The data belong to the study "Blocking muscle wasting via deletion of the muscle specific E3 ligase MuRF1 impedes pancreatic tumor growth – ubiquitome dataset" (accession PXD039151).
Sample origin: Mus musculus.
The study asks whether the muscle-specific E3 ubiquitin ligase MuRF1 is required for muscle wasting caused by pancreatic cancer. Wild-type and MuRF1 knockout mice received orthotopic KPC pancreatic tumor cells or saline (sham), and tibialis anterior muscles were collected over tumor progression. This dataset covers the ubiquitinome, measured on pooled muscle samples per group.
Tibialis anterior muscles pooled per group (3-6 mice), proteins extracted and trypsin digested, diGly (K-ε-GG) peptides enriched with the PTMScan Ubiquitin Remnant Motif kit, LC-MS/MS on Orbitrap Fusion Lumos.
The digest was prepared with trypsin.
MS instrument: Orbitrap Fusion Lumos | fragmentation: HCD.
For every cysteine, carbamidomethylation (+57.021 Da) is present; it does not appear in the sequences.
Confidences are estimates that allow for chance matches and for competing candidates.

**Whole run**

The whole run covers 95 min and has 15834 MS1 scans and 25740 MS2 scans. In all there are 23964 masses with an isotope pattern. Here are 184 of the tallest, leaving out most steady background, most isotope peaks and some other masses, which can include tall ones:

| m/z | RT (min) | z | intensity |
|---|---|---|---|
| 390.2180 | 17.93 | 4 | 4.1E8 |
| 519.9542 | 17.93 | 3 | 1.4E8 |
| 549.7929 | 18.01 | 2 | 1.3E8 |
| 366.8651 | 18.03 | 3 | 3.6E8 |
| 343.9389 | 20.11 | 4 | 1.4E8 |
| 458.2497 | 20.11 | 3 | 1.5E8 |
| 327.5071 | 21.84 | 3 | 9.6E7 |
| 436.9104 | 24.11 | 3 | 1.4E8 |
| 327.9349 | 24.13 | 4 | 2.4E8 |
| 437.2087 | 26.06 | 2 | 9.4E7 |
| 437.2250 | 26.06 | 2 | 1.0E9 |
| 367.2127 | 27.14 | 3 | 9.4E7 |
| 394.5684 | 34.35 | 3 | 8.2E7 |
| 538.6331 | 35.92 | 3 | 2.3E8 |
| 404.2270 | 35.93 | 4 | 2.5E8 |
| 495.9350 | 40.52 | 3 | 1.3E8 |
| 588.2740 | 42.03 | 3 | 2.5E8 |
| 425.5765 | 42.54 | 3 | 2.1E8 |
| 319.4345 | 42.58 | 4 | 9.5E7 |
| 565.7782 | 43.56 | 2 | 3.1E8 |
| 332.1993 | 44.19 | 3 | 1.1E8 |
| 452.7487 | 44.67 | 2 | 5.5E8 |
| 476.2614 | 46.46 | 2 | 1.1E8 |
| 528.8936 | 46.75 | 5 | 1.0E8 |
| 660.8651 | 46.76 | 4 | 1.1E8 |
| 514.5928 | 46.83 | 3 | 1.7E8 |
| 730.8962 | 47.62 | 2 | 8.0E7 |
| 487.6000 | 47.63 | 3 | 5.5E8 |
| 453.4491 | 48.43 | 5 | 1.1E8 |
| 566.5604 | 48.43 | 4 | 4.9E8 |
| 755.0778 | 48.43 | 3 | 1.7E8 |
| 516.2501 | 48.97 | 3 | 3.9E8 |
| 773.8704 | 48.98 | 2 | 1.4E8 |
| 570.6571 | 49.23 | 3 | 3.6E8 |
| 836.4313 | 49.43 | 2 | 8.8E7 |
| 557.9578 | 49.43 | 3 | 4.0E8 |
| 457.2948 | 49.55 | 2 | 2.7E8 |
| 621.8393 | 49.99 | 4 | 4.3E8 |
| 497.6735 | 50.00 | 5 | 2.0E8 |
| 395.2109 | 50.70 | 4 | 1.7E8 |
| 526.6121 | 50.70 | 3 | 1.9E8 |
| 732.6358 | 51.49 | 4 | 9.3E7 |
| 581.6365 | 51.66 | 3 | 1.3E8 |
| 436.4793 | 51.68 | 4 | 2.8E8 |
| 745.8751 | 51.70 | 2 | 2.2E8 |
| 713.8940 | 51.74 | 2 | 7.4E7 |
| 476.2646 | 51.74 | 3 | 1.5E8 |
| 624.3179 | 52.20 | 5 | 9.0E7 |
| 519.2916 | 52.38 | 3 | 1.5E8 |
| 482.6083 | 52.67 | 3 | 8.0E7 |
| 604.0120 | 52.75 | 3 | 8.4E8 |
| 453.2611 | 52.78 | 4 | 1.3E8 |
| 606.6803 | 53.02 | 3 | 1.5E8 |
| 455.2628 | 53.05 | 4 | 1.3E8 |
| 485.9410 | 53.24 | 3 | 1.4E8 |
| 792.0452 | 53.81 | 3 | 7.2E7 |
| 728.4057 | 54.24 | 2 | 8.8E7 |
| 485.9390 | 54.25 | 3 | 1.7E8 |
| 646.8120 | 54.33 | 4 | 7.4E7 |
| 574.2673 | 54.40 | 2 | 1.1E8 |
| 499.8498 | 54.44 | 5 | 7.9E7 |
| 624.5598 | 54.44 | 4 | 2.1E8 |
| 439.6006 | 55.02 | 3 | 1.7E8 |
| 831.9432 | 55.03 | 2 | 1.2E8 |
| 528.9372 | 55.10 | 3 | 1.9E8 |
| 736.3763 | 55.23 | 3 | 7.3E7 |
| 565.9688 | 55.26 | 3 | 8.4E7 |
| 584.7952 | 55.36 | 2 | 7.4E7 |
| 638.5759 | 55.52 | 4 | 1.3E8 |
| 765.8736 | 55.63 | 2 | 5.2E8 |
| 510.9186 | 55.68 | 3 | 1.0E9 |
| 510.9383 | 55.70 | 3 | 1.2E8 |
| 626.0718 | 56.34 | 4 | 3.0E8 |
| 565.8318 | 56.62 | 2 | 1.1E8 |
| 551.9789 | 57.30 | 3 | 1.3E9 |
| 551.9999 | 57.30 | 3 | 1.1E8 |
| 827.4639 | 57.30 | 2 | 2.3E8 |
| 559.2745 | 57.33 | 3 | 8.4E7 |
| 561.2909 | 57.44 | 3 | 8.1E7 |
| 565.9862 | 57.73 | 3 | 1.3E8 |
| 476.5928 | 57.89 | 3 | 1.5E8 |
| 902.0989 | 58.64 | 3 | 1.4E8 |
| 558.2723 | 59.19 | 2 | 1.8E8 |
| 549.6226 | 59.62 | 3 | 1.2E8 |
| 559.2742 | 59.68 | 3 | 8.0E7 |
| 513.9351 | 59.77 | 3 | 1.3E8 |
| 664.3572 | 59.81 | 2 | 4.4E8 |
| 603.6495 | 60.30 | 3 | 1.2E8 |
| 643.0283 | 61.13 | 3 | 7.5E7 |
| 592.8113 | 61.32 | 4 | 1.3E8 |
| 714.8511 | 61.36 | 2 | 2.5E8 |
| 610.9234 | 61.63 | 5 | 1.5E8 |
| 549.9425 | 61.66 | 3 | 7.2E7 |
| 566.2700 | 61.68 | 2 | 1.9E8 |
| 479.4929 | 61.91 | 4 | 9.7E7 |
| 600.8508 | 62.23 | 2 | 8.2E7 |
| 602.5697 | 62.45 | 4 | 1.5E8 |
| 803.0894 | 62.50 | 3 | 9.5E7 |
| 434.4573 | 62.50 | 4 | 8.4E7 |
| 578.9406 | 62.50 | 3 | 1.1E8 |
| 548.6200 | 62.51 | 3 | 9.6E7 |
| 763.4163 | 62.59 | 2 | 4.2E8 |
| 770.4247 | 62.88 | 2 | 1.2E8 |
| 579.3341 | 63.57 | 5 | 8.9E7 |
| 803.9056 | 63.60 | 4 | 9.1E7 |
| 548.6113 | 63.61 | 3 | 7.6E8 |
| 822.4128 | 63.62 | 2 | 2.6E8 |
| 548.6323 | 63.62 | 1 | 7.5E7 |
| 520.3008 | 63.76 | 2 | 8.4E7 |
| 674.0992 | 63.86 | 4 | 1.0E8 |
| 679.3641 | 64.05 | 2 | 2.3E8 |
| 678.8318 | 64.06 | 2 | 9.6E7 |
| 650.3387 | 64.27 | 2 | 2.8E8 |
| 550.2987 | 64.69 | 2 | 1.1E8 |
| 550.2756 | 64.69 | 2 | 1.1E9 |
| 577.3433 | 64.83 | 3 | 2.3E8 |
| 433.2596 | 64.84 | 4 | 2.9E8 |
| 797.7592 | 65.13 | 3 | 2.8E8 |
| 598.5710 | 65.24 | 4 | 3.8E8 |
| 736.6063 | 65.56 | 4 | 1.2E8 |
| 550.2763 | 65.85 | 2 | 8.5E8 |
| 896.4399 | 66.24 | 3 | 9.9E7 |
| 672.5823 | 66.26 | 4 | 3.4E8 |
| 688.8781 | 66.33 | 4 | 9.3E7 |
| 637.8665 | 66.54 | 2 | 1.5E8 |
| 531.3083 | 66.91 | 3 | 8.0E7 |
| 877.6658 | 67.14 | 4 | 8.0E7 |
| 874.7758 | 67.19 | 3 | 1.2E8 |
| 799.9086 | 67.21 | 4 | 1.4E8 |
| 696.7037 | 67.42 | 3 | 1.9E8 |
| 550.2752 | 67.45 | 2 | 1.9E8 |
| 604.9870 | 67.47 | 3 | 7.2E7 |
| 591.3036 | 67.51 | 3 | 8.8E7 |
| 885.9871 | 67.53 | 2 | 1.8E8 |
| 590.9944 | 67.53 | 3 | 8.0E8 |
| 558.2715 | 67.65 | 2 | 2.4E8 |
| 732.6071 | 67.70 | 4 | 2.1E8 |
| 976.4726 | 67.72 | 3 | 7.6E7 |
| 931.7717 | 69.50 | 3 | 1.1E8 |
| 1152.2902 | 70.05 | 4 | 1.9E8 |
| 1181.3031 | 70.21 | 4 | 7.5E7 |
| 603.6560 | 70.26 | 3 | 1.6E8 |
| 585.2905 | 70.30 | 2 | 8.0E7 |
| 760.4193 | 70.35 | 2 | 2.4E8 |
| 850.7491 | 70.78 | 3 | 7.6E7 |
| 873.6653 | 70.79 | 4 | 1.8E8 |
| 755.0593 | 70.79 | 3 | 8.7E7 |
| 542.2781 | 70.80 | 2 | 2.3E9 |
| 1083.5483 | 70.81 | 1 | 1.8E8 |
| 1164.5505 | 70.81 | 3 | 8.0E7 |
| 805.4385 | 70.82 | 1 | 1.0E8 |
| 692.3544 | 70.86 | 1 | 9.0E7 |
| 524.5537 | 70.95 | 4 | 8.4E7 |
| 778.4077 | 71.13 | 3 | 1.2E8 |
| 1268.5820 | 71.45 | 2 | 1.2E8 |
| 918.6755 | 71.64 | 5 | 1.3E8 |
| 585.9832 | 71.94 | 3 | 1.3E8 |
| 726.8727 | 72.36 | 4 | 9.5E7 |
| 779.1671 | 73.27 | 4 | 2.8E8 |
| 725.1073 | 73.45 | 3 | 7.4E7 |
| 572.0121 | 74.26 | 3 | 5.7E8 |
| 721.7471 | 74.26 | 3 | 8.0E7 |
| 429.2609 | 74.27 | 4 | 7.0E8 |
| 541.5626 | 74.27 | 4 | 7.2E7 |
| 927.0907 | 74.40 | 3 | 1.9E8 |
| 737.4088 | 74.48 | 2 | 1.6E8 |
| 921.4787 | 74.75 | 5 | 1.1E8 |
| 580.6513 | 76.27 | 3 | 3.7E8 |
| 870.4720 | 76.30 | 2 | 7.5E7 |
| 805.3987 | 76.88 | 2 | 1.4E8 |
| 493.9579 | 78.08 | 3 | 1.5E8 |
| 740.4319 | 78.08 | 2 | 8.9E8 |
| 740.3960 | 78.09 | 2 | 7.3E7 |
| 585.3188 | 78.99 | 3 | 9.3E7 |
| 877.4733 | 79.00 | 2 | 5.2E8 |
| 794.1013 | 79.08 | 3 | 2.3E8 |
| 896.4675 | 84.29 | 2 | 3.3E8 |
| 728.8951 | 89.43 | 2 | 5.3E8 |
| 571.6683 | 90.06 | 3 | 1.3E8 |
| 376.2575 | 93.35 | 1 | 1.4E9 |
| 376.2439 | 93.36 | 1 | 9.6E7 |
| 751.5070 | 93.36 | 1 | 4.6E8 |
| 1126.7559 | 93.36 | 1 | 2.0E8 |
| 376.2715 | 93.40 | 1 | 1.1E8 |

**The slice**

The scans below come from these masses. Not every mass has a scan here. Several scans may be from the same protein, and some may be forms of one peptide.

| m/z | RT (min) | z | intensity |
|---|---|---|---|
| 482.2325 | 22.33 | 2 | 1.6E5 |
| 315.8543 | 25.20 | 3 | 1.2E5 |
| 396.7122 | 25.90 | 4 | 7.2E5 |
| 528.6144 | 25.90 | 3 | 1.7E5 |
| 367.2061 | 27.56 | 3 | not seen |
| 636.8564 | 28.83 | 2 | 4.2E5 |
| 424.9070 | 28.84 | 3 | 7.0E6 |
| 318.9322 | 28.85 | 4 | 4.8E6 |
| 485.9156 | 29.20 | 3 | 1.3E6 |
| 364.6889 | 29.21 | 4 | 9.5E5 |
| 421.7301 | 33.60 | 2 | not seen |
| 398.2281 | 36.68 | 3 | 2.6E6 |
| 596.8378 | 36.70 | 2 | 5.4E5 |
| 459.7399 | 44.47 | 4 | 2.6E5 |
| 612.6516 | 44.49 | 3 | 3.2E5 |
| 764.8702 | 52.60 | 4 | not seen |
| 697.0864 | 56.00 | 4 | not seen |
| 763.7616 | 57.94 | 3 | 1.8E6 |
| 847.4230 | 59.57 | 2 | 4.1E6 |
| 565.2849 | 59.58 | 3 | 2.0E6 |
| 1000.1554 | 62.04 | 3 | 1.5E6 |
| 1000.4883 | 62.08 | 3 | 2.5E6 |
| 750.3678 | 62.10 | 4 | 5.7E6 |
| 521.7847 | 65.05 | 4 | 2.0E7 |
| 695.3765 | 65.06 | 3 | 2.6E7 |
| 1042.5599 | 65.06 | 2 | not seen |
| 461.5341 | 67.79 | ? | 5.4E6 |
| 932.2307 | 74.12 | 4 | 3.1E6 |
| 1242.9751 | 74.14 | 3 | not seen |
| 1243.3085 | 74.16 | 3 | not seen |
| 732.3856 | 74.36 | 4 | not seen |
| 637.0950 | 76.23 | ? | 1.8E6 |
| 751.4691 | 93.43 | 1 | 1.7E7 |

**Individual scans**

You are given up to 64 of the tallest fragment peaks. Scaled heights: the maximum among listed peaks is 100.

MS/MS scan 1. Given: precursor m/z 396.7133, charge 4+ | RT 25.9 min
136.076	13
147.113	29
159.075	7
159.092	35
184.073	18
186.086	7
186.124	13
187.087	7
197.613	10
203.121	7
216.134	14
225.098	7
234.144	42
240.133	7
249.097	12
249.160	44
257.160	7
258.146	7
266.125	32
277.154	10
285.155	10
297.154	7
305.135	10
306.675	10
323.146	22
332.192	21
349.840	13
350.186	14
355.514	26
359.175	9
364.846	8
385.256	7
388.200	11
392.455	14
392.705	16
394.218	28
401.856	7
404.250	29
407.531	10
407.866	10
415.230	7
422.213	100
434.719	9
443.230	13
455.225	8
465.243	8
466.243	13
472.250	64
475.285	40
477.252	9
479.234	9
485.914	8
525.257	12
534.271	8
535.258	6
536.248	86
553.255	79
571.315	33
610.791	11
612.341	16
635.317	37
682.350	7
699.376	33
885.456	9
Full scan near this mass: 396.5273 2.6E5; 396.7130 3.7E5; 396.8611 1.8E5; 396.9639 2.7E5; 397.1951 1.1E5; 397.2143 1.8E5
Rank 1: KGKGEQAWSHAGISK
Estimated confidence: firm
Fragment matches: y1 = 147.113; immonium W = 159.092; b2 = 186.124; y2-H2O = 216.134; y2 = 234.144; internal-GIS-H2O = 240.133; internal-GIS = 258.146; internal-HAG = 266.125; y6++ = 306.675; b7++ = 350.186; precursor-NH3++++ = 392.455; precursor-NH3++++ isotope = 392.705; y4 = 404.250; b8-NH3++ = 434.719; b8++ = 443.230; y5 = 475.285; y14+++ = 485.914; y10-NH3++ = 534.271; b12-NH3++ = 610.791; y6 = 612.341; b7-NH3 = 682.350; b7 = 699.376; b8 = 885.456

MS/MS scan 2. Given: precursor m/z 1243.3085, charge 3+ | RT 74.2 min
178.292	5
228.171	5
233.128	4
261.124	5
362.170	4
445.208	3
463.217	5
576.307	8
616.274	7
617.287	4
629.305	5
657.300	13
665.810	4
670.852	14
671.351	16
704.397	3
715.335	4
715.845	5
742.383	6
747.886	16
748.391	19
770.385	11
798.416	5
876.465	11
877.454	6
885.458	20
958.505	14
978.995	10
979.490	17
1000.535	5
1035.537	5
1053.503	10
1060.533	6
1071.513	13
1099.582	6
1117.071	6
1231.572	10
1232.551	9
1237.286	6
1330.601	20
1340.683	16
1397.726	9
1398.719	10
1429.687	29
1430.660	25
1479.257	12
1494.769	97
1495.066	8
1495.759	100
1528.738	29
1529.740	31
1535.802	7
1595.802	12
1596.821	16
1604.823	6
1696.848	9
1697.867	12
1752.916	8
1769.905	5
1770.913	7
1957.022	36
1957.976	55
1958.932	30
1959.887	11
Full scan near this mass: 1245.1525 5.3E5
Rank 1: FGISDHIDSVCVVVKLPYTTPGPPSTPWVSNVTR at M+2
Estimated confidence: good
Fragment matches: internal-VK = 228.171; internal-PY-CO = 233.128; internal-PY = 261.124; internal-PYT = 362.170; internal-PYTT = 463.217; y5 = 576.307; b11++ = 616.274; internal-PYTTPG = 617.287; a6 = 629.305; b6 = 657.300; b12++ = 665.810; y12++ = 670.852; y12++ isotope = 671.351; b13++ = 715.335; a7 = 742.383; y14++ = 747.886; y14++ isotope = 748.391; b7 = 770.385; y15++ = 798.416; b16-H2O++ = 876.465; b16++ = 885.458; y8 = 958.505; y18++ = 978.995; y18++ isotope = 979.490; y19++ = 1035.537; b10-H2O = 1053.503; b10 = 1071.513; y20++ = 1099.582; b12 = 1330.601; y12 = 1340.683; y13 = 1397.726; y13 isotope = 1398.719; b13 = 1429.687; y14 = 1494.769; b14 = 1528.738; b14 isotope = 1529.740; y15 = 1595.802; y16 = 1696.848; b16-NH3 = 1752.916; b16 = 1769.905; b16 isotope = 1770.913

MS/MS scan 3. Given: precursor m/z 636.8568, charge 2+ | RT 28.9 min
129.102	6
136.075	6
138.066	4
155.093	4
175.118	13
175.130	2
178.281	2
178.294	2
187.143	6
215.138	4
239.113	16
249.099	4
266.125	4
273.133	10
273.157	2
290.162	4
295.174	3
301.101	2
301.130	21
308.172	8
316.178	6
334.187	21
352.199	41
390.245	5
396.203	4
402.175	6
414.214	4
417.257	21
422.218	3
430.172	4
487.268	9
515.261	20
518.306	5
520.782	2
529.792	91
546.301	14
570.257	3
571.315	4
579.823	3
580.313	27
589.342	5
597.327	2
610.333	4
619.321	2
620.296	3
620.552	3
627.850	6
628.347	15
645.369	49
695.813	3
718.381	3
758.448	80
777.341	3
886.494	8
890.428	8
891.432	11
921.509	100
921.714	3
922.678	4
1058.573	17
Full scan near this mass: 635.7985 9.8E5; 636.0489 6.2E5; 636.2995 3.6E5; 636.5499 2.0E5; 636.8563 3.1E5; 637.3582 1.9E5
Rank 1: ITHYIVEK(+114.04)R
Estimated confidence: firm
Fragment matches: immonium Y = 136.075; y1 = 175.118; a2 = 187.143; b2 = 215.138; internal-TH = 239.113; internal-HY-CO = 273.133; internal-HY = 301.130; b3-H2O = 334.187; b3 = 352.199; internal-THY = 402.175; internal-HYI = 414.214; y2 = 417.257; a4 = 487.268; b4 = 515.261; y7-H2O++ = 520.782; y7++ = 529.792; y3 = 546.301; y8-H2O++ = 571.315; y8++ = 580.313; b5-H2O = 610.333; precursor-H2O++ = 627.850; b5 = 628.347; y4 = 645.369; y5 = 758.448; y6 = 921.509; y7 = 1058.573
Another precursor seems to contribute: HQGVM(+15.99)VGM(+15.99)GQKDSYVGDEAQSKR, charge 4, m/z 635.55; its peaks: b2 = 266.125; y3 = 390.245; y4 = 518.306; y5 = 589.342; y6 = 718.381; y8 = 890.428

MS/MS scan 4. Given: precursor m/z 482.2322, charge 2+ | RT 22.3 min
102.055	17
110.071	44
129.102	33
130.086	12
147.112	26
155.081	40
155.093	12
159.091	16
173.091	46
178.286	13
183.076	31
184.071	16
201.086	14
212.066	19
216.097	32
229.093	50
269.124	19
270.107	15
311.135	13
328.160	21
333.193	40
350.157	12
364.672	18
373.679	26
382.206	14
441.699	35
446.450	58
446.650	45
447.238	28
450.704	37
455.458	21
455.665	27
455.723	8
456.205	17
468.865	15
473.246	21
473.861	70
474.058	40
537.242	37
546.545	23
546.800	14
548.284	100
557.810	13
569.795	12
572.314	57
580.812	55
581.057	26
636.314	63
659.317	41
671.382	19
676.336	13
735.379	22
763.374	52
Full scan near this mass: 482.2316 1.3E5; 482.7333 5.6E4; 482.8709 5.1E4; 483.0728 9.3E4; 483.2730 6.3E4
Rank 1: EASQTNWK
Estimated confidence: firm
Fragment matches: a1 = 102.055; y1-H2O = 129.102; y1-NH3 = 130.086; y1 = 147.112; immonium W = 159.091; a2 = 173.091; b2-H2O = 183.076; b2 = 201.086; b3-H2O = 270.107; y2 = 333.193; y6-NH3++ = 373.679; y3 = 447.238; y4 = 548.284; y5-NH3 = 659.317; y5 = 676.336; y6 = 763.374

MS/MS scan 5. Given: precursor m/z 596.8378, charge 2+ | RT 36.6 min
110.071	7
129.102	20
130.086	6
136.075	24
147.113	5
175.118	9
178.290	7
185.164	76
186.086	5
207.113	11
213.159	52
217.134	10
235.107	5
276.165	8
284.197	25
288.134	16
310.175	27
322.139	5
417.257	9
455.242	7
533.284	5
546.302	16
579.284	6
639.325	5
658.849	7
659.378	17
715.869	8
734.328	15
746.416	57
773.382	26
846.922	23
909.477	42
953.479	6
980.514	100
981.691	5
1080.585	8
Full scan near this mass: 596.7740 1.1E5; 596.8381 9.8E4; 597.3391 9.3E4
Rank 1: IVAYSIEK(+114.04)R
Estimated confidence: firm
Fragment matches: immonium Y = 136.075; y1 = 175.118; a2 = 185.164; internal-AY-CO = 207.113; b2 = 213.159; internal-AY = 235.107; b3 = 284.197; internal-AYS = 322.139; y2 = 417.257; y6++ = 455.242; y3 = 546.302; y4 = 659.378; y5 = 746.416; y6 = 909.477; y7 = 980.514

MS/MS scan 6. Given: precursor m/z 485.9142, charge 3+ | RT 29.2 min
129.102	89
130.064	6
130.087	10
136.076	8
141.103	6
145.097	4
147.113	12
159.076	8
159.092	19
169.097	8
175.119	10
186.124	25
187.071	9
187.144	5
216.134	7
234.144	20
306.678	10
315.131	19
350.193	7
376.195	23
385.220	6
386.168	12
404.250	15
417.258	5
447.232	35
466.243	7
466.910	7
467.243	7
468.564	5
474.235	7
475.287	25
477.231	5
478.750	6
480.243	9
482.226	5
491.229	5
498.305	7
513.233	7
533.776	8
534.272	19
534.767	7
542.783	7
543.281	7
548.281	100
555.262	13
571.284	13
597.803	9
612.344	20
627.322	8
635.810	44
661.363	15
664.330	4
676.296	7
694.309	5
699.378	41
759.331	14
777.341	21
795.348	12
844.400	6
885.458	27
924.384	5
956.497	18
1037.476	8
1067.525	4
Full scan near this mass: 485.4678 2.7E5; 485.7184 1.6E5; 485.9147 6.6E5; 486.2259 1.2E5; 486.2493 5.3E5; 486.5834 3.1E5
Relative to scan 1, the neutral mass is about 128.10 Da lighter. Recurring here: that scan's y1, y2, y4, y5, y6 and y6++. Shifted by that mass: that scan's b7 to 571.284 (b6 here).
Rank 1: GKGEQAWSHAGISK
Estimated confidence: firm
Fragment matches: y1-H2O = 129.102; y1-NH3 = 130.087; y1 = 147.113; internal-GE-CO = 159.076; immonium W = 159.092; b2-NH3 = 169.097; b2 = 186.124; internal-GE = 187.071; y2-H2O = 216.134; y2 = 234.144; y6++ = 306.678; internal-GEQ = 315.131; y7++ = 350.193; internal-GEQA = 386.168; y4 = 404.250; y13+++ = 466.910; y13+++ isotope = 467.243; y5 = 475.287; y9++ = 478.750; precursor-NH3+++ = 480.243; b9-H2O++ = 482.226; b9++ = 491.229; y10-H2O++ = 533.776; y10-NH3++ = 534.272; y10++ = 542.783; y10++ isotope = 543.281; b11++ = 555.262; b6 = 571.284; y6 = 612.344; y12++ = 635.810; y7 = 699.378; b8 = 844.400; y8 = 885.458; y9 = 956.497; y10-NH3 = 1067.525
Another precursor seems to contribute: EDKGTYTITASNR, charge 3, m/z 485.91; its peaks: y1 = 175.119; y3 = 376.195; y4 = 447.232; y5 = 548.281; y6 = 661.363; b6 = 694.309; b7 = 795.348

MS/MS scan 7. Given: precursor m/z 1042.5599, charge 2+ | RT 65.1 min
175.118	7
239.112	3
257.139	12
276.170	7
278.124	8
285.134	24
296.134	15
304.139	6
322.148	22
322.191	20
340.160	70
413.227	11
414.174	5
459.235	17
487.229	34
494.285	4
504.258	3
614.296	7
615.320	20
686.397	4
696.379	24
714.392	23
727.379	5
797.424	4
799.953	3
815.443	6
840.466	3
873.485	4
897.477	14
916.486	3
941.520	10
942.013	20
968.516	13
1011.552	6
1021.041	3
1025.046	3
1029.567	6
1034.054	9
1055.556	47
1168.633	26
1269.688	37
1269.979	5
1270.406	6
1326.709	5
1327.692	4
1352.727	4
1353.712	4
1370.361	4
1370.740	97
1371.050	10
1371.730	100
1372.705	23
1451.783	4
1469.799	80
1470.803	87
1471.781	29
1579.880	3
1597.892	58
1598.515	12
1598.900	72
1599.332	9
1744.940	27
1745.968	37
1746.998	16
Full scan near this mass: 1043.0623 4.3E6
Rank 1: TTHFKVTTISAGLIYEFR
Estimated confidence: firm
Fragment matches: y1 = 175.118; internal-TH = 239.112; internal-HF-CO = 257.139; internal-FK = 276.170; internal-HF = 285.134; b3-H2O = 322.148; y2 = 322.191; b3 = 340.160; internal-HFK = 413.227; a4 = 459.235; b4 = 487.229; y4 = 614.296; b5 = 615.320; a6 = 686.397; b6-H2O = 696.379; b6 = 714.392; y5 = 727.379; b7-H2O = 797.424; b7 = 815.443; y6 = 840.466; y7 = 897.477; b8 = 916.486; y16++ = 941.520; y16++ isotope = 942.013; y8 = 968.516; b9-H2O = 1011.552; b9 = 1029.567; precursor-NH3++ = 1034.054; y9 = 1055.556; y10 = 1168.633; y11 = 1269.688; y12-H2O = 1352.727; y12-NH3 = 1353.712; y12 = 1370.740; y13-H2O = 1451.783; y13 = 1469.799; b14 = 1470.803; y14-H2O = 1579.880; y14 = 1597.892; y14 isotope = 1598.900; y15 = 1744.940

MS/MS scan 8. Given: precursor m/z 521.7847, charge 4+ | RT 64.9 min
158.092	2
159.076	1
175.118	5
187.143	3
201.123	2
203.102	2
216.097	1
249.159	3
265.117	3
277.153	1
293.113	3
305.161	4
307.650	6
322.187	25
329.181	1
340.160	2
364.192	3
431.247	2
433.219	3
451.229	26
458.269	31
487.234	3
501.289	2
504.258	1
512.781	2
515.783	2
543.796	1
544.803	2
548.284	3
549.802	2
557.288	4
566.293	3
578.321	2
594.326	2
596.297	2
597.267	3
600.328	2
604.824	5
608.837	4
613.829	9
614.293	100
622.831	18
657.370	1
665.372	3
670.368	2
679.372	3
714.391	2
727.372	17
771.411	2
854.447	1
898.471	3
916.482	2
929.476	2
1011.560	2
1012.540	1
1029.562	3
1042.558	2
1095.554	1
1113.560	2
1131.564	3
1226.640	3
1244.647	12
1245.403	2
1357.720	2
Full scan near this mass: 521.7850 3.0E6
Same neutral mass as scan 7, in a different charge state and at about the same time. The peaks in common include scan 7's b4, b6, b8, b9, y1, y2, y4 and y5.
Rank 1: TTHFKVTTISAGLIYEFR
Estimated confidence: firm
Fragment matches: y1-NH3 = 158.092; internal-SA = 159.076; y1 = 175.118; internal-VT = 201.123; b2 = 203.102; internal-SAG = 216.097; internal-IY-CO = 249.159; internal-YE-CO = 265.117; internal-IY = 277.153; internal-YE = 293.113; y2-NH3 = 305.161; y4++ = 307.650; y2 = 322.187; internal-ISAG = 329.181; b3 = 340.160; y5++ = 364.192; y3-H2O = 433.219; y3 = 451.229; b4 = 487.234; b10-H2O++ = 549.802; b11++ = 594.326; y4-NH3 = 597.267; b12-H2O++ = 613.829; y4 = 614.293; b12++ = 622.831; b13-H2O++ = 670.368; b13++ = 679.372; b6 = 714.391; y5 = 727.372; b8-H2O = 898.471; b8 = 916.482; b9-H2O = 1011.560; b9-NH3 = 1012.540; b9 = 1029.562; precursor++ = 1042.558; b12-H2O = 1226.640; b12 = 1244.647; b13 = 1357.720

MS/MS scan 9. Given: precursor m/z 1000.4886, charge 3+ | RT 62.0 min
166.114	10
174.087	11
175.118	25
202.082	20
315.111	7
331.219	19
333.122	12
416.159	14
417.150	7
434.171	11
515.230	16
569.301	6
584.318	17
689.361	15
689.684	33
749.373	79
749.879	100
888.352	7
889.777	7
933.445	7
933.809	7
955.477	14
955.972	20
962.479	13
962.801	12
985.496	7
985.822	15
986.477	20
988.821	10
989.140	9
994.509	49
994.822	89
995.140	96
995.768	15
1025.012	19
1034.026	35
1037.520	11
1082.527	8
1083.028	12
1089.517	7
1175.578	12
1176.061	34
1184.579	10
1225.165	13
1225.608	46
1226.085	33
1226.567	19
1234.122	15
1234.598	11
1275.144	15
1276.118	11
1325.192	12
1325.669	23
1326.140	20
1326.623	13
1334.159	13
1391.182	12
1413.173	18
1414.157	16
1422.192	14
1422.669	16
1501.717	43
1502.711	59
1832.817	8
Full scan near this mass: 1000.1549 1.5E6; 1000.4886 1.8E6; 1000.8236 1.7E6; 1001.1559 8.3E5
Rank 1: unidentified

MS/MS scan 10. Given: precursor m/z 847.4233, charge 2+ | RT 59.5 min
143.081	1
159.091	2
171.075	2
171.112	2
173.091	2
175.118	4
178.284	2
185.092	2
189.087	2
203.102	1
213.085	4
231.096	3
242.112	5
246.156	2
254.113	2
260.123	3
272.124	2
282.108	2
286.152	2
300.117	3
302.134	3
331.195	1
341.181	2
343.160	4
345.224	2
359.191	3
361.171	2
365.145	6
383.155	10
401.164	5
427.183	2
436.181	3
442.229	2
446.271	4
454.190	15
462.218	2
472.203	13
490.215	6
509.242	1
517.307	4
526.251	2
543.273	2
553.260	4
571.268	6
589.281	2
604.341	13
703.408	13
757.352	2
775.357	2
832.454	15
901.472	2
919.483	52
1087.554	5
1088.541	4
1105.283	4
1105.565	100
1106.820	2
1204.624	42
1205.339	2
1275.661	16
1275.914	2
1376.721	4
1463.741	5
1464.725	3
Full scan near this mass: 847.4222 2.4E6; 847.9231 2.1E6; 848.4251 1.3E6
Rank 1: ETSTAVWSEVSATVAR
Estimated confidence: firm
Fragment matches: immonium W = 159.091; internal-TS-H2O = 171.075; internal-AV = 171.112; internal-TA = 173.091; y1 = 175.118; internal-TS = 189.087; a2 = 203.102; b2-H2O = 213.085; b2 = 231.096; internal-STA-H2O = 242.112; y2 = 246.156; internal-STA = 260.123; internal-VW = 286.152; b3-H2O = 300.117; y3 = 345.224; internal-STAV = 359.191; internal-TSTA = 361.171; b4-H2O = 401.164; y4 = 446.271; a5 = 462.218; b5-H2O = 472.203; b5 = 490.215; y5 = 517.307; b6-H2O = 571.268; b6 = 589.281; y6 = 604.341; y7 = 703.408; b7-H2O = 757.352; b7 = 775.357; y8 = 832.454; y9-H2O = 901.472; y9 = 919.483; y10-H2O = 1087.554; y10-NH3 = 1088.541; y10 = 1105.565; y11 = 1204.624; y12 = 1275.661; y13 = 1376.721; y14 = 1463.741

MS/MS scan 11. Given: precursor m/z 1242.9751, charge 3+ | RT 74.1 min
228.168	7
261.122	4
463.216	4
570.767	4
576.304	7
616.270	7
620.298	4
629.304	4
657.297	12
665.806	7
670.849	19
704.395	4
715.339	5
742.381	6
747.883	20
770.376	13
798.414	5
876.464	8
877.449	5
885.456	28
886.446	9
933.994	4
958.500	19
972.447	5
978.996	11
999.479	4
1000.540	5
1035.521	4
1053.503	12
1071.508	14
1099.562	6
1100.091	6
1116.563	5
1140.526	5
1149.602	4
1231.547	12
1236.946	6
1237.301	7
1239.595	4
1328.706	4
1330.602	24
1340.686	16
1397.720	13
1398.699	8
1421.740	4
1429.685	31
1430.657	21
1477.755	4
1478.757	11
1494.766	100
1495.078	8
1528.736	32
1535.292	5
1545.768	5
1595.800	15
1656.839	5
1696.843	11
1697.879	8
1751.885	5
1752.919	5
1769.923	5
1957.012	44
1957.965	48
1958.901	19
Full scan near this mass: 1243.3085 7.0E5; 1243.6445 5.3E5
Rank 1: FGISDHIDSVCVVVKLPYTTPGPPSTPWVSNVTR at M+1
Estimated confidence: firm
Fragment matches: internal-VK = 228.168; internal-PY = 261.122; internal-PYTT = 463.216; y5 = 576.304; b11++ = 616.270; a6 = 629.304; b6 = 657.297; b12++ = 665.806; y12++ = 670.849; b13++ = 715.339; a7 = 742.381; y14++ = 747.883; b7 = 770.376; y15++ = 798.414; b16-H2O++ = 876.464; b16++ = 885.456; b17++ = 933.994; y8 = 958.500; b9 = 972.447; y18++ = 978.996; y19++ = 1035.521; b10-H2O = 1053.503; b10 = 1071.508; y20++ = 1099.562; b20++ = 1116.563; b11 = 1231.547; precursor-NH3+++ = 1236.946; b12 = 1330.602; y12 = 1340.686; y13 = 1397.720; b13 = 1429.685; y14-NH3 = 1477.755; y27++ = 1478.757; y14 = 1494.766; b14 = 1528.736; y28++ = 1535.292; y15 = 1595.800; b15 = 1656.839; y16 = 1696.843; b16-H2O = 1751.885; b16-NH3 = 1752.919; b16 = 1769.923; y18 = 1957.012

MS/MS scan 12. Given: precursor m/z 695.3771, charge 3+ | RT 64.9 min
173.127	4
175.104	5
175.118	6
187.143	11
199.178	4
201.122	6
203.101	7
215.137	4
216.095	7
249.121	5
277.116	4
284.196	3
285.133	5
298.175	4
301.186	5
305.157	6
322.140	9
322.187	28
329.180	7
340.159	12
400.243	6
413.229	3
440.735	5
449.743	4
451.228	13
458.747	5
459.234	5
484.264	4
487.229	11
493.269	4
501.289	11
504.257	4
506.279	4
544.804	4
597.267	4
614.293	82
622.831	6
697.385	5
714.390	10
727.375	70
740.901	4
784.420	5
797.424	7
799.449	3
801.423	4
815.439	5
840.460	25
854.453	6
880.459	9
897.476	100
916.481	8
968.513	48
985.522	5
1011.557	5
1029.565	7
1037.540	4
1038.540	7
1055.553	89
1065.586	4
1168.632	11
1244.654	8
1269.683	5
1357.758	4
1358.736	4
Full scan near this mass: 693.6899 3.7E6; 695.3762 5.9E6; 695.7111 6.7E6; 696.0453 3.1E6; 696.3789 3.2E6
The same neutral mass as scan 8, in a different charge state and at about the same time. Recurring here: scan 8's b9, b12, b12++, y1, y2, y3, y4 and y5.
Rank 1: TTHFKVTTISAGLIYEFR
Estimated confidence: firm
Fragment matches: internal-VT-CO = 173.127; a2 = 175.104; y1 = 175.118; internal-TI-CO = 187.143; internal-VT = 201.122; b2 = 203.101; internal-TI = 215.137; internal-SAG = 216.095; internal-EF-CO = 249.121; internal-EF = 277.116; internal-GLI = 284.196; internal-HF = 285.133; y2-NH3 = 305.157; y2 = 322.187; internal-ISAG = 329.180; b3 = 340.159; internal-HFK = 413.229; y7-NH3++ = 440.735; b8-H2O++ = 449.743; y3 = 451.228; b8++ = 458.747; a4 = 459.234; b4 = 487.229; b9-H2O++ = 506.279; y4-NH3 = 597.267; y4 = 614.293; b12++ = 622.831; b6 = 714.390; y5 = 727.375; b7-H2O = 797.424; y14++ = 799.449; b7 = 815.439; y6 = 840.460; y7-NH3 = 880.459; y7 = 897.476; b8 = 916.481; y8 = 968.513; b9-H2O = 1011.557; b9 = 1029.565; y9-H2O = 1037.540; y9 = 1055.553; y10 = 1168.632; b12 = 1244.654; y11 = 1269.683; b13 = 1357.758

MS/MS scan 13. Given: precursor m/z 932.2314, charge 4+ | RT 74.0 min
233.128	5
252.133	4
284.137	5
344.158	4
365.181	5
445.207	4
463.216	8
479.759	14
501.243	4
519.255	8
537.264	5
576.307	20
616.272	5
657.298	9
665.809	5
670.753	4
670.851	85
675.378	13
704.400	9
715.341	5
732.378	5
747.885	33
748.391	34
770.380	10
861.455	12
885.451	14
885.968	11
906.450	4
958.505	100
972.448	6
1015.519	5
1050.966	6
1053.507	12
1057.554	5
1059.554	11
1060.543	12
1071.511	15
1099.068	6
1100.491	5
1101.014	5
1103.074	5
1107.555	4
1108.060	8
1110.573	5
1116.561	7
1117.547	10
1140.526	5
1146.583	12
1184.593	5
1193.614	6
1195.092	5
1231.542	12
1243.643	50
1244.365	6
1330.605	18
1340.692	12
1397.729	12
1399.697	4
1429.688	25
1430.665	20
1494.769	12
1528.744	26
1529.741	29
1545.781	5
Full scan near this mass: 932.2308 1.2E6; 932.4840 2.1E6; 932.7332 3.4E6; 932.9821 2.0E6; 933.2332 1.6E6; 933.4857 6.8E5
Rank 1: FGISDHIDSVCVVVKLPYTTPGPPSTPWVSNVTR
Estimated confidence: firm
Fragment matches: internal-PGP = 252.133; internal-PW = 284.137; internal-PYTT = 463.216; y8++ = 479.759; internal-PGPPST = 537.264; y5 = 576.307; b11++ = 616.272; b6 = 657.298; b12++ = 665.809; y12++ = 670.851; y6 = 675.378; b13++ = 715.341; y14++ = 747.885; y14++ isotope = 748.391; b7 = 770.380; y7 = 861.455; b16++ = 885.451; y8 = 958.505; b9 = 972.448; b18++ = 1015.519; b10-H2O = 1053.507; y9 = 1059.554; b10 = 1071.511; b20-H2O++ = 1107.555; b20-NH3++ = 1108.060; b20++ = 1116.561; y10 = 1146.583; b33+++ = 1184.593; b22++ = 1193.614; b11 = 1231.542; y11 = 1243.643; b12 = 1330.605; y12 = 1340.692; y13 = 1397.729; b13 = 1429.688; y14 = 1494.769; b14 = 1528.744; b14 isotope = 1529.741

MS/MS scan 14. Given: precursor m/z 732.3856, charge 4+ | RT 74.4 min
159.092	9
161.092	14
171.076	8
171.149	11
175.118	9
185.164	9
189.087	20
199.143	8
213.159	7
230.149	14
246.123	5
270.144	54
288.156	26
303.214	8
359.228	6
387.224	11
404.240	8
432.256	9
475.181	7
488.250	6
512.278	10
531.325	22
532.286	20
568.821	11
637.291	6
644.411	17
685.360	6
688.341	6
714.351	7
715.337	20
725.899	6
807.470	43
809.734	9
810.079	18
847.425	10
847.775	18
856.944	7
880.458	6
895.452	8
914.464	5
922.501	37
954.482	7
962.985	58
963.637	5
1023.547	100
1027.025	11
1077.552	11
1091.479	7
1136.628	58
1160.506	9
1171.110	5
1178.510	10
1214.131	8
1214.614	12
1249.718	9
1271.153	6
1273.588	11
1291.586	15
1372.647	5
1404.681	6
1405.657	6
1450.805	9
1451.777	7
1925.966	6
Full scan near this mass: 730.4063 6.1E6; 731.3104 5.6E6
Rank 1: TSVVLSWTKPDFDGGSIITDYLVERK
Estimated confidence: firm
Fragment matches: immonium W = 159.092; a2 = 161.092; b2-H2O = 171.076; internal-VV-CO = 171.149; internal-VL-CO = 185.164; b2 = 189.087; internal-VV = 199.143; internal-VL = 213.159; internal-TK = 230.149; b3-H2O = 270.144; b3 = 288.156; y2 = 303.214; a4 = 359.228; b4 = 387.224; y6++ = 404.240; y3 = 432.256; internal-PDFD = 475.181; internal-LSWT = 488.250; y8++ = 512.278; y4 = 531.325; y9++ = 568.821; y5 = 644.411; y13++ = 725.899; y6 = 807.470; y21+++ = 809.734; y22+++ = 847.425; y15++ = 856.944; y23+++ = 880.458; y16++ = 914.464; y7 = 922.501; y17-NH3++ = 954.482; y17++ = 962.985; y8 = 1023.547; y18++ = 1027.025; y19++ = 1077.552; y9 = 1136.628; y21++ = 1214.131; y10 = 1249.718; y13 = 1450.805

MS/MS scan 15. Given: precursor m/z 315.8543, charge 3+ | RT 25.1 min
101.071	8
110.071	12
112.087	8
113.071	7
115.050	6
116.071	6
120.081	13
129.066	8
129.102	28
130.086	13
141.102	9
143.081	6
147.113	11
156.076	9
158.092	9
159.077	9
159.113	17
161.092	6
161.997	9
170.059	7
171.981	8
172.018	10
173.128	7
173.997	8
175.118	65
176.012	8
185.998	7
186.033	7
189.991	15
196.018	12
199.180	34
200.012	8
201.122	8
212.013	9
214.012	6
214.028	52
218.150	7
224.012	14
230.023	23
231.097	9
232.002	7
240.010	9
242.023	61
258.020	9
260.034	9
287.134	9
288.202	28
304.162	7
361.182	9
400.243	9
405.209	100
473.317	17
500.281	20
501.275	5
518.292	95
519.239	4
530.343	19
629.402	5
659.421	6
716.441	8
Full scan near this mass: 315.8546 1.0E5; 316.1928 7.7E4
Rank 1: AGTSVK(+114.04)LR
Estimated confidence: good
Fragment matches: a2 = 101.071; immonium R-NH3 = 112.087; b2 = 129.066; y1-NH3 = 158.092; y1 = 175.118; y2 = 288.202; y6-H2O++ = 400.243; y3 = 530.343; y4 = 629.402; y5 = 716.441

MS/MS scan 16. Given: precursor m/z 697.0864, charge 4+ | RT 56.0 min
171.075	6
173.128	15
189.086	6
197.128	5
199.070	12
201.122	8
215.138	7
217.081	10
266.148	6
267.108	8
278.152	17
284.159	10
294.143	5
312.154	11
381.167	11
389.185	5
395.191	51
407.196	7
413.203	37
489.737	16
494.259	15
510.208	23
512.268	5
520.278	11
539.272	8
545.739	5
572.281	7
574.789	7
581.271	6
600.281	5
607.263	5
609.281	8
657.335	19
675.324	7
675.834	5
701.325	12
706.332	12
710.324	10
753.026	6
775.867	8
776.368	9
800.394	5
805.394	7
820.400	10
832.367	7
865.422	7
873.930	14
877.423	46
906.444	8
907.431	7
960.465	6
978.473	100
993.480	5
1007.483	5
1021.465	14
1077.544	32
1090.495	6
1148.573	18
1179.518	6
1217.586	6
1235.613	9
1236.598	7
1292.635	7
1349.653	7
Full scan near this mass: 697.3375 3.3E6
Rank 1: ESITVGWHEPVSNGGSAVTGYHLEMK
Estimated confidence: firm
Fragment matches: internal-SI-CO = 173.128; a2 = 189.086; internal-PV = 197.128; b2-H2O = 199.070; internal-SI = 201.122; internal-IT = 215.138; b2 = 217.081; internal-PVS-H2O = 266.148; internal-HE = 267.108; y2 = 278.152; internal-PVS = 284.159; b3-H2O = 312.154; internal-GWH = 381.167; y3-H2O = 389.185; y3 = 407.196; b4-H2O = 413.203; y8++ = 489.737; internal-GWHE = 510.208; b5-H2O = 512.268; y4 = 520.278; y9++ = 539.272; y10++ = 574.789; y5 = 657.335; y13++ = 675.324; b13-NH3++ = 710.324; b15++ = 775.867; b15++ isotope = 776.368; y6 = 820.400; y17-NH3++ = 865.422; y17++ = 873.930; y7 = 877.423; y8-H2O = 960.465; y8 = 978.473; b9-H2O = 1021.465; y9 = 1077.544; y10 = 1148.573; b11-H2O = 1217.586; b11 = 1235.613; y12 = 1292.635; y13 = 1349.653

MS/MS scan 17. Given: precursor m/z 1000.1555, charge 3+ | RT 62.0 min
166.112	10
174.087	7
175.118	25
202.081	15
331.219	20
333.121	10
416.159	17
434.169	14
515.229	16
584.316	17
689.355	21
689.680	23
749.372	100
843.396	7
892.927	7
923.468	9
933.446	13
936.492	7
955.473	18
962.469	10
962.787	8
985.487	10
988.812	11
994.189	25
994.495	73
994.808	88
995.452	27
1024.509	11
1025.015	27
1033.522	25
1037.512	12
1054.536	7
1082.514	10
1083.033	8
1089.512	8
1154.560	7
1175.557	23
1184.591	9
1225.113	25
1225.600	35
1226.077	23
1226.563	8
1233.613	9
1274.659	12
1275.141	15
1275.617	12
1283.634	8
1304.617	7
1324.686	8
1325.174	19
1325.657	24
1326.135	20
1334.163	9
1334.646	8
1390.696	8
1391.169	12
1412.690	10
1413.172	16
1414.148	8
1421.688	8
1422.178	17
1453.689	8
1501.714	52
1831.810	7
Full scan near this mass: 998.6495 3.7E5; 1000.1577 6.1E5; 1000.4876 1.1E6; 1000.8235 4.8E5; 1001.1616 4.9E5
Rank 1: NSMTVVWDRPTVDGGSEINGYFLERR
Estimated confidence: good
Fragment matches: y2++ = 166.112; a2 = 174.087; y1 = 175.118; b2 = 202.081; y2 = 331.219; b3 = 333.121; b4-H2O = 416.159; b4 = 434.169; b5-H2O = 515.229; y9++ = 584.316; y13++ = 749.372; b16-NH3++ = 843.396; y7-NH3 = 923.468; y17++ = 955.473; precursor-NH3+++ = 994.495; y18-H2O++ = 1024.509; y18-NH3++ = 1025.015; y18++ = 1033.522; y8-NH3 = 1037.512; y8 = 1054.536; y19-NH3++ = 1082.514; b9 = 1089.512; y20-NH3++ = 1175.557; y21-NH3++ = 1225.113; y21++ = 1233.613; y23-H2O++ = 1324.686; y23-NH3++ = 1325.174; y24-NH3++ = 1390.696; b25++ = 1412.690; b13 = 1501.714; b17 = 1831.810

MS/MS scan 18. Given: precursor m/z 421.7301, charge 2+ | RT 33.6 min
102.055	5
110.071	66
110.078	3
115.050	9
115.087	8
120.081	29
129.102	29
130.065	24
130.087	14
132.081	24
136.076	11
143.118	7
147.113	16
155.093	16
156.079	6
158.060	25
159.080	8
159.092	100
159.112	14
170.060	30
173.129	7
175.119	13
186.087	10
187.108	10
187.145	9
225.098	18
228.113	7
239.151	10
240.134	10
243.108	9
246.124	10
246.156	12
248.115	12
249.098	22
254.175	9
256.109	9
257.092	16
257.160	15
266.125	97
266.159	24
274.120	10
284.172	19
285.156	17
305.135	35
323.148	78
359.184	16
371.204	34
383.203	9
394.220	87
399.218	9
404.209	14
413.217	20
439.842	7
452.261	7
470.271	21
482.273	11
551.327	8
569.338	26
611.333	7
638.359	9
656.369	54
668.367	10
Rank 1: WSVVSHK
Estimated confidence: firm
Fragment matches: immonium H = 110.071; y1-H2O = 129.102; y1-NH3 = 130.087; y1 = 147.113; immonium W = 159.092; a2 = 246.124; b2-H2O = 256.109; y2-H2O = 266.159; b2 = 274.120; y2 = 284.172; y3 = 371.204; precursor-NH3++ = 413.217; y4-H2O = 452.261; y4 = 470.271; y5-H2O = 551.327; y5 = 569.338; y6-H2O = 638.359; y6 = 656.369

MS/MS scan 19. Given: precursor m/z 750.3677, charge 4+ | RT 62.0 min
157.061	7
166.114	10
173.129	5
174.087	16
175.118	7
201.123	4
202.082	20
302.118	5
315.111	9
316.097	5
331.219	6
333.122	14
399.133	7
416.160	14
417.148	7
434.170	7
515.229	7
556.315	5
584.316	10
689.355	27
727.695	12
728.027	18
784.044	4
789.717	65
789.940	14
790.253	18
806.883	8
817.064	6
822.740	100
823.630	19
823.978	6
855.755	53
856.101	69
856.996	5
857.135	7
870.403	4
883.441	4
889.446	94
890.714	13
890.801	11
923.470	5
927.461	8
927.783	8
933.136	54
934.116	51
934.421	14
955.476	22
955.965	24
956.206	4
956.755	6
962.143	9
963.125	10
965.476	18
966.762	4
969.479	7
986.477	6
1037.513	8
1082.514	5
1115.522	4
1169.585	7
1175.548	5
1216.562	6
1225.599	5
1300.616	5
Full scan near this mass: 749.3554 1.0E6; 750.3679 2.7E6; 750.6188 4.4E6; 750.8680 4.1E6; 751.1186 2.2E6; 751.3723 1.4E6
Same neutral mass as scan 17, at another charge and at about the same time. The peaks in common include scan 17's b2, b3, b4, y1, y2, y2++, y9++ and y17++.
Rank 1: NSMTVVWDRPTVDGGSEINGYFLERR
Estimated confidence: firm
Fragment matches: y2++ = 166.114; internal-TV-CO = 173.129; a2 = 174.087; y1 = 175.118; internal-TV = 201.123; b2 = 202.082; b3-H2O = 315.111; b3-NH3 = 316.097; y2 = 331.219; b3 = 333.122; b4-H2O = 416.160; b4-NH3 = 417.148; b4 = 434.170; b5-H2O = 515.229; y4-NH3 = 556.315; y9++ = 584.316; y18+++ = 689.355; y19+++ = 727.695; y19+++ isotope = 728.027; y20+++ = 789.717; y14++ = 806.883; y21+++ = 822.740; y22+++ = 855.755; y23+++ = 889.446; y7-NH3 = 923.470; y24+++ = 933.136; y17++ = 955.476; y25+++ = 962.143; y8-NH3 = 1037.513; y19-NH3++ = 1082.514; y20-NH3++ = 1175.548

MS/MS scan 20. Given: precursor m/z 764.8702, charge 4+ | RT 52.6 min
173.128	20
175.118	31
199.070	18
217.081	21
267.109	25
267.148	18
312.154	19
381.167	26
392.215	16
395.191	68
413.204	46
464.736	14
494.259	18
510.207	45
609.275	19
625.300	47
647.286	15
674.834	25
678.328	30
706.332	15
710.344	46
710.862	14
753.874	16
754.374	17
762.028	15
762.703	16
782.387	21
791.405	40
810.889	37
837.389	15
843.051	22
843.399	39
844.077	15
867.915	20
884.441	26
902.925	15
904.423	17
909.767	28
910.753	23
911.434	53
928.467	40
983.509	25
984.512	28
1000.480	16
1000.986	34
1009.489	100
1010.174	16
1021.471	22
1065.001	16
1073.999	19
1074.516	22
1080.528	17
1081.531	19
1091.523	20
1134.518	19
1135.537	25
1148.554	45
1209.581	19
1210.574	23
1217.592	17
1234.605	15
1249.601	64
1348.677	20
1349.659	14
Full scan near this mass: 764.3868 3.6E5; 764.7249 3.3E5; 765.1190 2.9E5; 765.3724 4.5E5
Compared with scan 16, the neutral mass is about 271.14 Da heavier. Shared peaks include that scan's b2. Shifted by that mass: scan 16's y3 to 678.328 (y5 here), y4 to 791.405 (y6 here), y5 to 928.467 (y7 here), y6 to 1091.523 (y8 here), y7 to 1148.554 (y9 here).
Rank 1: ESITVGWHEPVSNGGSAVTGYHLEMKDR
Estimated confidence: firm
Fragment matches: y1 = 175.118; b2-H2O = 199.070; b2 = 217.081; internal-HE = 267.109; b3-H2O = 312.154; internal-GWH = 381.167; b4-H2O = 413.204; y7++ = 464.736; internal-GWHE = 510.207; y10++ = 625.300; y11++ = 674.834; y5 = 678.328; y12++ = 710.344; y13++ = 753.874; y13++ isotope = 754.374; y21+++ = 762.028; y14++ = 782.387; y6 = 791.405; y15++ = 810.889; y23+++ = 843.051; y16++ = 867.915; y17-NH3++ = 902.925; b18++ = 904.423; y25+++ = 909.767; y17++ = 911.434; y7 = 928.467; y19-H2O++ = 1000.480; y19-NH3++ = 1000.986; y19++ = 1009.489; b9-H2O = 1021.471; b21++ = 1065.001; y20++ = 1073.999; y8-NH3 = 1074.516; y8 = 1091.523; y9 = 1148.554; b11-H2O = 1217.592; y10 = 1249.601; y11 = 1348.677

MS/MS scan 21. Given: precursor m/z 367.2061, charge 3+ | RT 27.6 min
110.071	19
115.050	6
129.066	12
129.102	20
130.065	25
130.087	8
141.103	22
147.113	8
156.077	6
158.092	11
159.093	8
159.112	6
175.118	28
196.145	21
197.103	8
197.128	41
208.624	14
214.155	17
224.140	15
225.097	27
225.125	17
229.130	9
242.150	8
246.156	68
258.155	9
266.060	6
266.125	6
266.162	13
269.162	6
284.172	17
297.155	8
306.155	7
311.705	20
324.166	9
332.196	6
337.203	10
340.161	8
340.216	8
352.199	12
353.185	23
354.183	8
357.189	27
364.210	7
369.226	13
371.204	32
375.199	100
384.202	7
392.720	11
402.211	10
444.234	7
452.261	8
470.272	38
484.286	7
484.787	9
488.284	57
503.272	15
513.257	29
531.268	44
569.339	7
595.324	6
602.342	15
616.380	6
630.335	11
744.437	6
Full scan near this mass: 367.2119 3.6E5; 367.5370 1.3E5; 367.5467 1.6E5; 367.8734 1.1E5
Relative to scan 18, this peptide measures about 257.15 Da heavier. Shared peaks include that scan's y1, y2, y3, y4 and y5. Moved by the same mass: that scan's b2 to 531.268 (b4 here).
Rank 1: RTWSVVSHK
Estimated confidence: firm
Fragment matches: immonium H = 110.071; y1-H2O = 129.102; y1-NH3 = 130.087; y1 = 147.113; immonium W = 159.093; b2 = 258.155; y2-H2O = 266.162; y2 = 284.172; internal-VSH-H2O = 306.155; internal-VSH = 324.166; y3 = 371.204; b3 = 444.234; y4-H2O = 452.261; y4 = 470.272; a4 = 503.272; b4-H2O = 513.257; b4 = 531.268; y5 = 569.339; a5 = 602.342; b5 = 630.335

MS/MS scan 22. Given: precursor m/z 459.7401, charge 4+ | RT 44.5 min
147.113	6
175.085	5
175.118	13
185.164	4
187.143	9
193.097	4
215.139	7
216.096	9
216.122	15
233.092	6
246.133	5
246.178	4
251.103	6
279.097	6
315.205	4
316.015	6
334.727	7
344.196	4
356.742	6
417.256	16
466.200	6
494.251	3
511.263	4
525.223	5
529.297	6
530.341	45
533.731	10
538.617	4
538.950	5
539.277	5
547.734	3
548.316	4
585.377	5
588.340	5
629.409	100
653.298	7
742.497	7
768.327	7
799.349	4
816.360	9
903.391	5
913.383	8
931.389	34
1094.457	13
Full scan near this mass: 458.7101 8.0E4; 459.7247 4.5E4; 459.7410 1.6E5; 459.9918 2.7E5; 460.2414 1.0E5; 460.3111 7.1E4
Rank 1: YDGGSHVTNYIVLK(+114.04)R
Estimated confidence: firm
Fragment matches: y1 = 175.118; internal-TN = 216.096; a2 = 251.103; b2 = 279.097; y4++ = 315.205; y2 = 417.256; b9++ = 466.200; y3 = 530.341; b10++ = 547.734; y4 = 629.409; y5 = 742.497; b8-H2O = 799.349; a9 = 903.391; b9-H2O = 913.383; b9 = 931.389; b10 = 1094.457

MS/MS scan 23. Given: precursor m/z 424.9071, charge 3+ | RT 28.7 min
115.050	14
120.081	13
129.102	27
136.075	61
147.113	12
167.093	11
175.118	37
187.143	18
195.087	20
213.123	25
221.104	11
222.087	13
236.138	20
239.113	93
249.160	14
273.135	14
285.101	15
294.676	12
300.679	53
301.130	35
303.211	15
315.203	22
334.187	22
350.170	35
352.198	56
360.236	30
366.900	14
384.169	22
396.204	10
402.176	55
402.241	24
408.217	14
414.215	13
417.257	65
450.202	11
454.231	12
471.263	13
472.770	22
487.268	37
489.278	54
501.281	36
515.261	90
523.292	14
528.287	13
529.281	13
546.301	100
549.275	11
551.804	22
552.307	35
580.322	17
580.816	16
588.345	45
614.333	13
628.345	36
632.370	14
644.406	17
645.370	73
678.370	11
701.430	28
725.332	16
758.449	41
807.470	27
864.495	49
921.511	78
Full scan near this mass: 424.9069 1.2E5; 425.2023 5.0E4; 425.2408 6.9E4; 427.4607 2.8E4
Same neutral mass as scan 3, in a different charge state and at about the same time. The peaks in common include scan 3's b5, y1, y2, y3, y4, y5, y6 and y8++.
Rank 1: ITHYIVEK(+114.04)R
Estimated confidence: firm
Fragment matches: immonium Y = 136.075; y1 = 175.118; a2 = 187.143; b3-H2O = 334.187; b3 = 352.198; internal-THY-H2O = 384.169; internal-THY = 402.176; internal-HYI = 414.215; y2 = 417.257; a4 = 487.268; b4 = 515.261; y3-H2O = 528.287; y3-NH3 = 529.281; y3 = 546.301; y8++ = 580.322; b5 = 628.345; y4 = 645.370; y5 = 758.449; y6 = 921.511

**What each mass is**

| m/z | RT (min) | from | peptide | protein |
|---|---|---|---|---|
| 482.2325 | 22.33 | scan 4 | EASQTNWK | Ttn |
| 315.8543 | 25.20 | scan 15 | AGTSVK(+114.04)LR | Ttn |
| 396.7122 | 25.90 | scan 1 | KGKGEQAWSHAGISK | Ttn |
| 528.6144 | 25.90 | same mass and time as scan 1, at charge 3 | KGKGEQAWSHAGISK | Ttn |
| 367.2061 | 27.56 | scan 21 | RTWSVVSHK | Ttn |
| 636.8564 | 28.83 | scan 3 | ITHYIVEK(+114.04)R | Ttn |
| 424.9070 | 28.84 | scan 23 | ITHYIVEK(+114.04)R | Ttn |
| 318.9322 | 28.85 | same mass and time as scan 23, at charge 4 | ITHYIVEK(+114.04)R | Ttn |
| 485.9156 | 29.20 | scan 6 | GKGEQAWSHAGISK | Ttn |
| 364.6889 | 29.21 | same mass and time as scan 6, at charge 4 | GKGEQAWSHAGISK | Ttn |
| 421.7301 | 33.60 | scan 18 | WSVVSHK | Ttn |
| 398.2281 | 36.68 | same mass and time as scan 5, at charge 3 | IVAYSIEK(+114.04)R | Ttn |
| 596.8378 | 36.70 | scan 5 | IVAYSIEK(+114.04)R | Ttn |
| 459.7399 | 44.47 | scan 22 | YDGGSHVTNYIVLK(+114.04)R | Ttn |
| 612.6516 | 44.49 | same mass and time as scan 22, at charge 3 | YDGGSHVTNYIVLK(+114.04)R | Ttn |
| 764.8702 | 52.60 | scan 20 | ESITVGWHEPVSNGGSAVTGYHLEMKDR | Ttn |
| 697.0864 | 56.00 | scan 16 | ESITVGWHEPVSNGGSAVTGYHLEMK | Ttn |
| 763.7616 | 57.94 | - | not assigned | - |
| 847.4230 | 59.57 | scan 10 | ETSTAVWSEVSATVAR | Ttn |
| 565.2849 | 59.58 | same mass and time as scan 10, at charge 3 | ETSTAVWSEVSATVAR | Ttn |
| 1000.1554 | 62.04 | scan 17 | NSMTVVWDRPTVDGGSEINGYFLERR | Ttn |
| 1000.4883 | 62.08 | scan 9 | not assigned | - |
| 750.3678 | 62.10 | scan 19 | NSMTVVWDRPTVDGGSEINGYFLERR | Ttn |
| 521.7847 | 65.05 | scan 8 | TTHFKVTTISAGLIYEFR | Ttn |
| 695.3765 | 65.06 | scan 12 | TTHFKVTTISAGLIYEFR | Ttn |
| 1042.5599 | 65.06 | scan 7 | TTHFKVTTISAGLIYEFR | Ttn |
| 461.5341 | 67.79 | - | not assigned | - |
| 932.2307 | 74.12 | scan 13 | FGISDHIDSVCVVVKLPYTTPGPPSTPWVSNVTR | Ttn |
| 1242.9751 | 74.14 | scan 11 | FGISDHIDSVCVVVKLPYTTPGPPSTPWVSNVTR at M+1 | Ttn |
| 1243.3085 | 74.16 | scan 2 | FGISDHIDSVCVVVKLPYTTPGPPSTPWVSNVTR at M+2 | Ttn |
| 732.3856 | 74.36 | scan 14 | TSVVLSWTKPDFDGGSIITDYLVERK | Ttn |
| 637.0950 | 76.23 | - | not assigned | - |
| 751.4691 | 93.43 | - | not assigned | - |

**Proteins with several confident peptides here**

- Scans 1, 2, 3, 4, 5, 6, 7, 8, 10, 11, 12, 13, 14, 15, 16, 17, 18, 19, 20, 21, 22 and 23: 16 peptides of Titin (Ttn, A2ASS6). These scans cover residues 28385-28415, 28439-28500, 28515-28532, 28675-28682, 28787-28795, 28869-28894, 29199-29207, 29266-29305, 29487-29494 and 29675-29683 of its 35213 residues.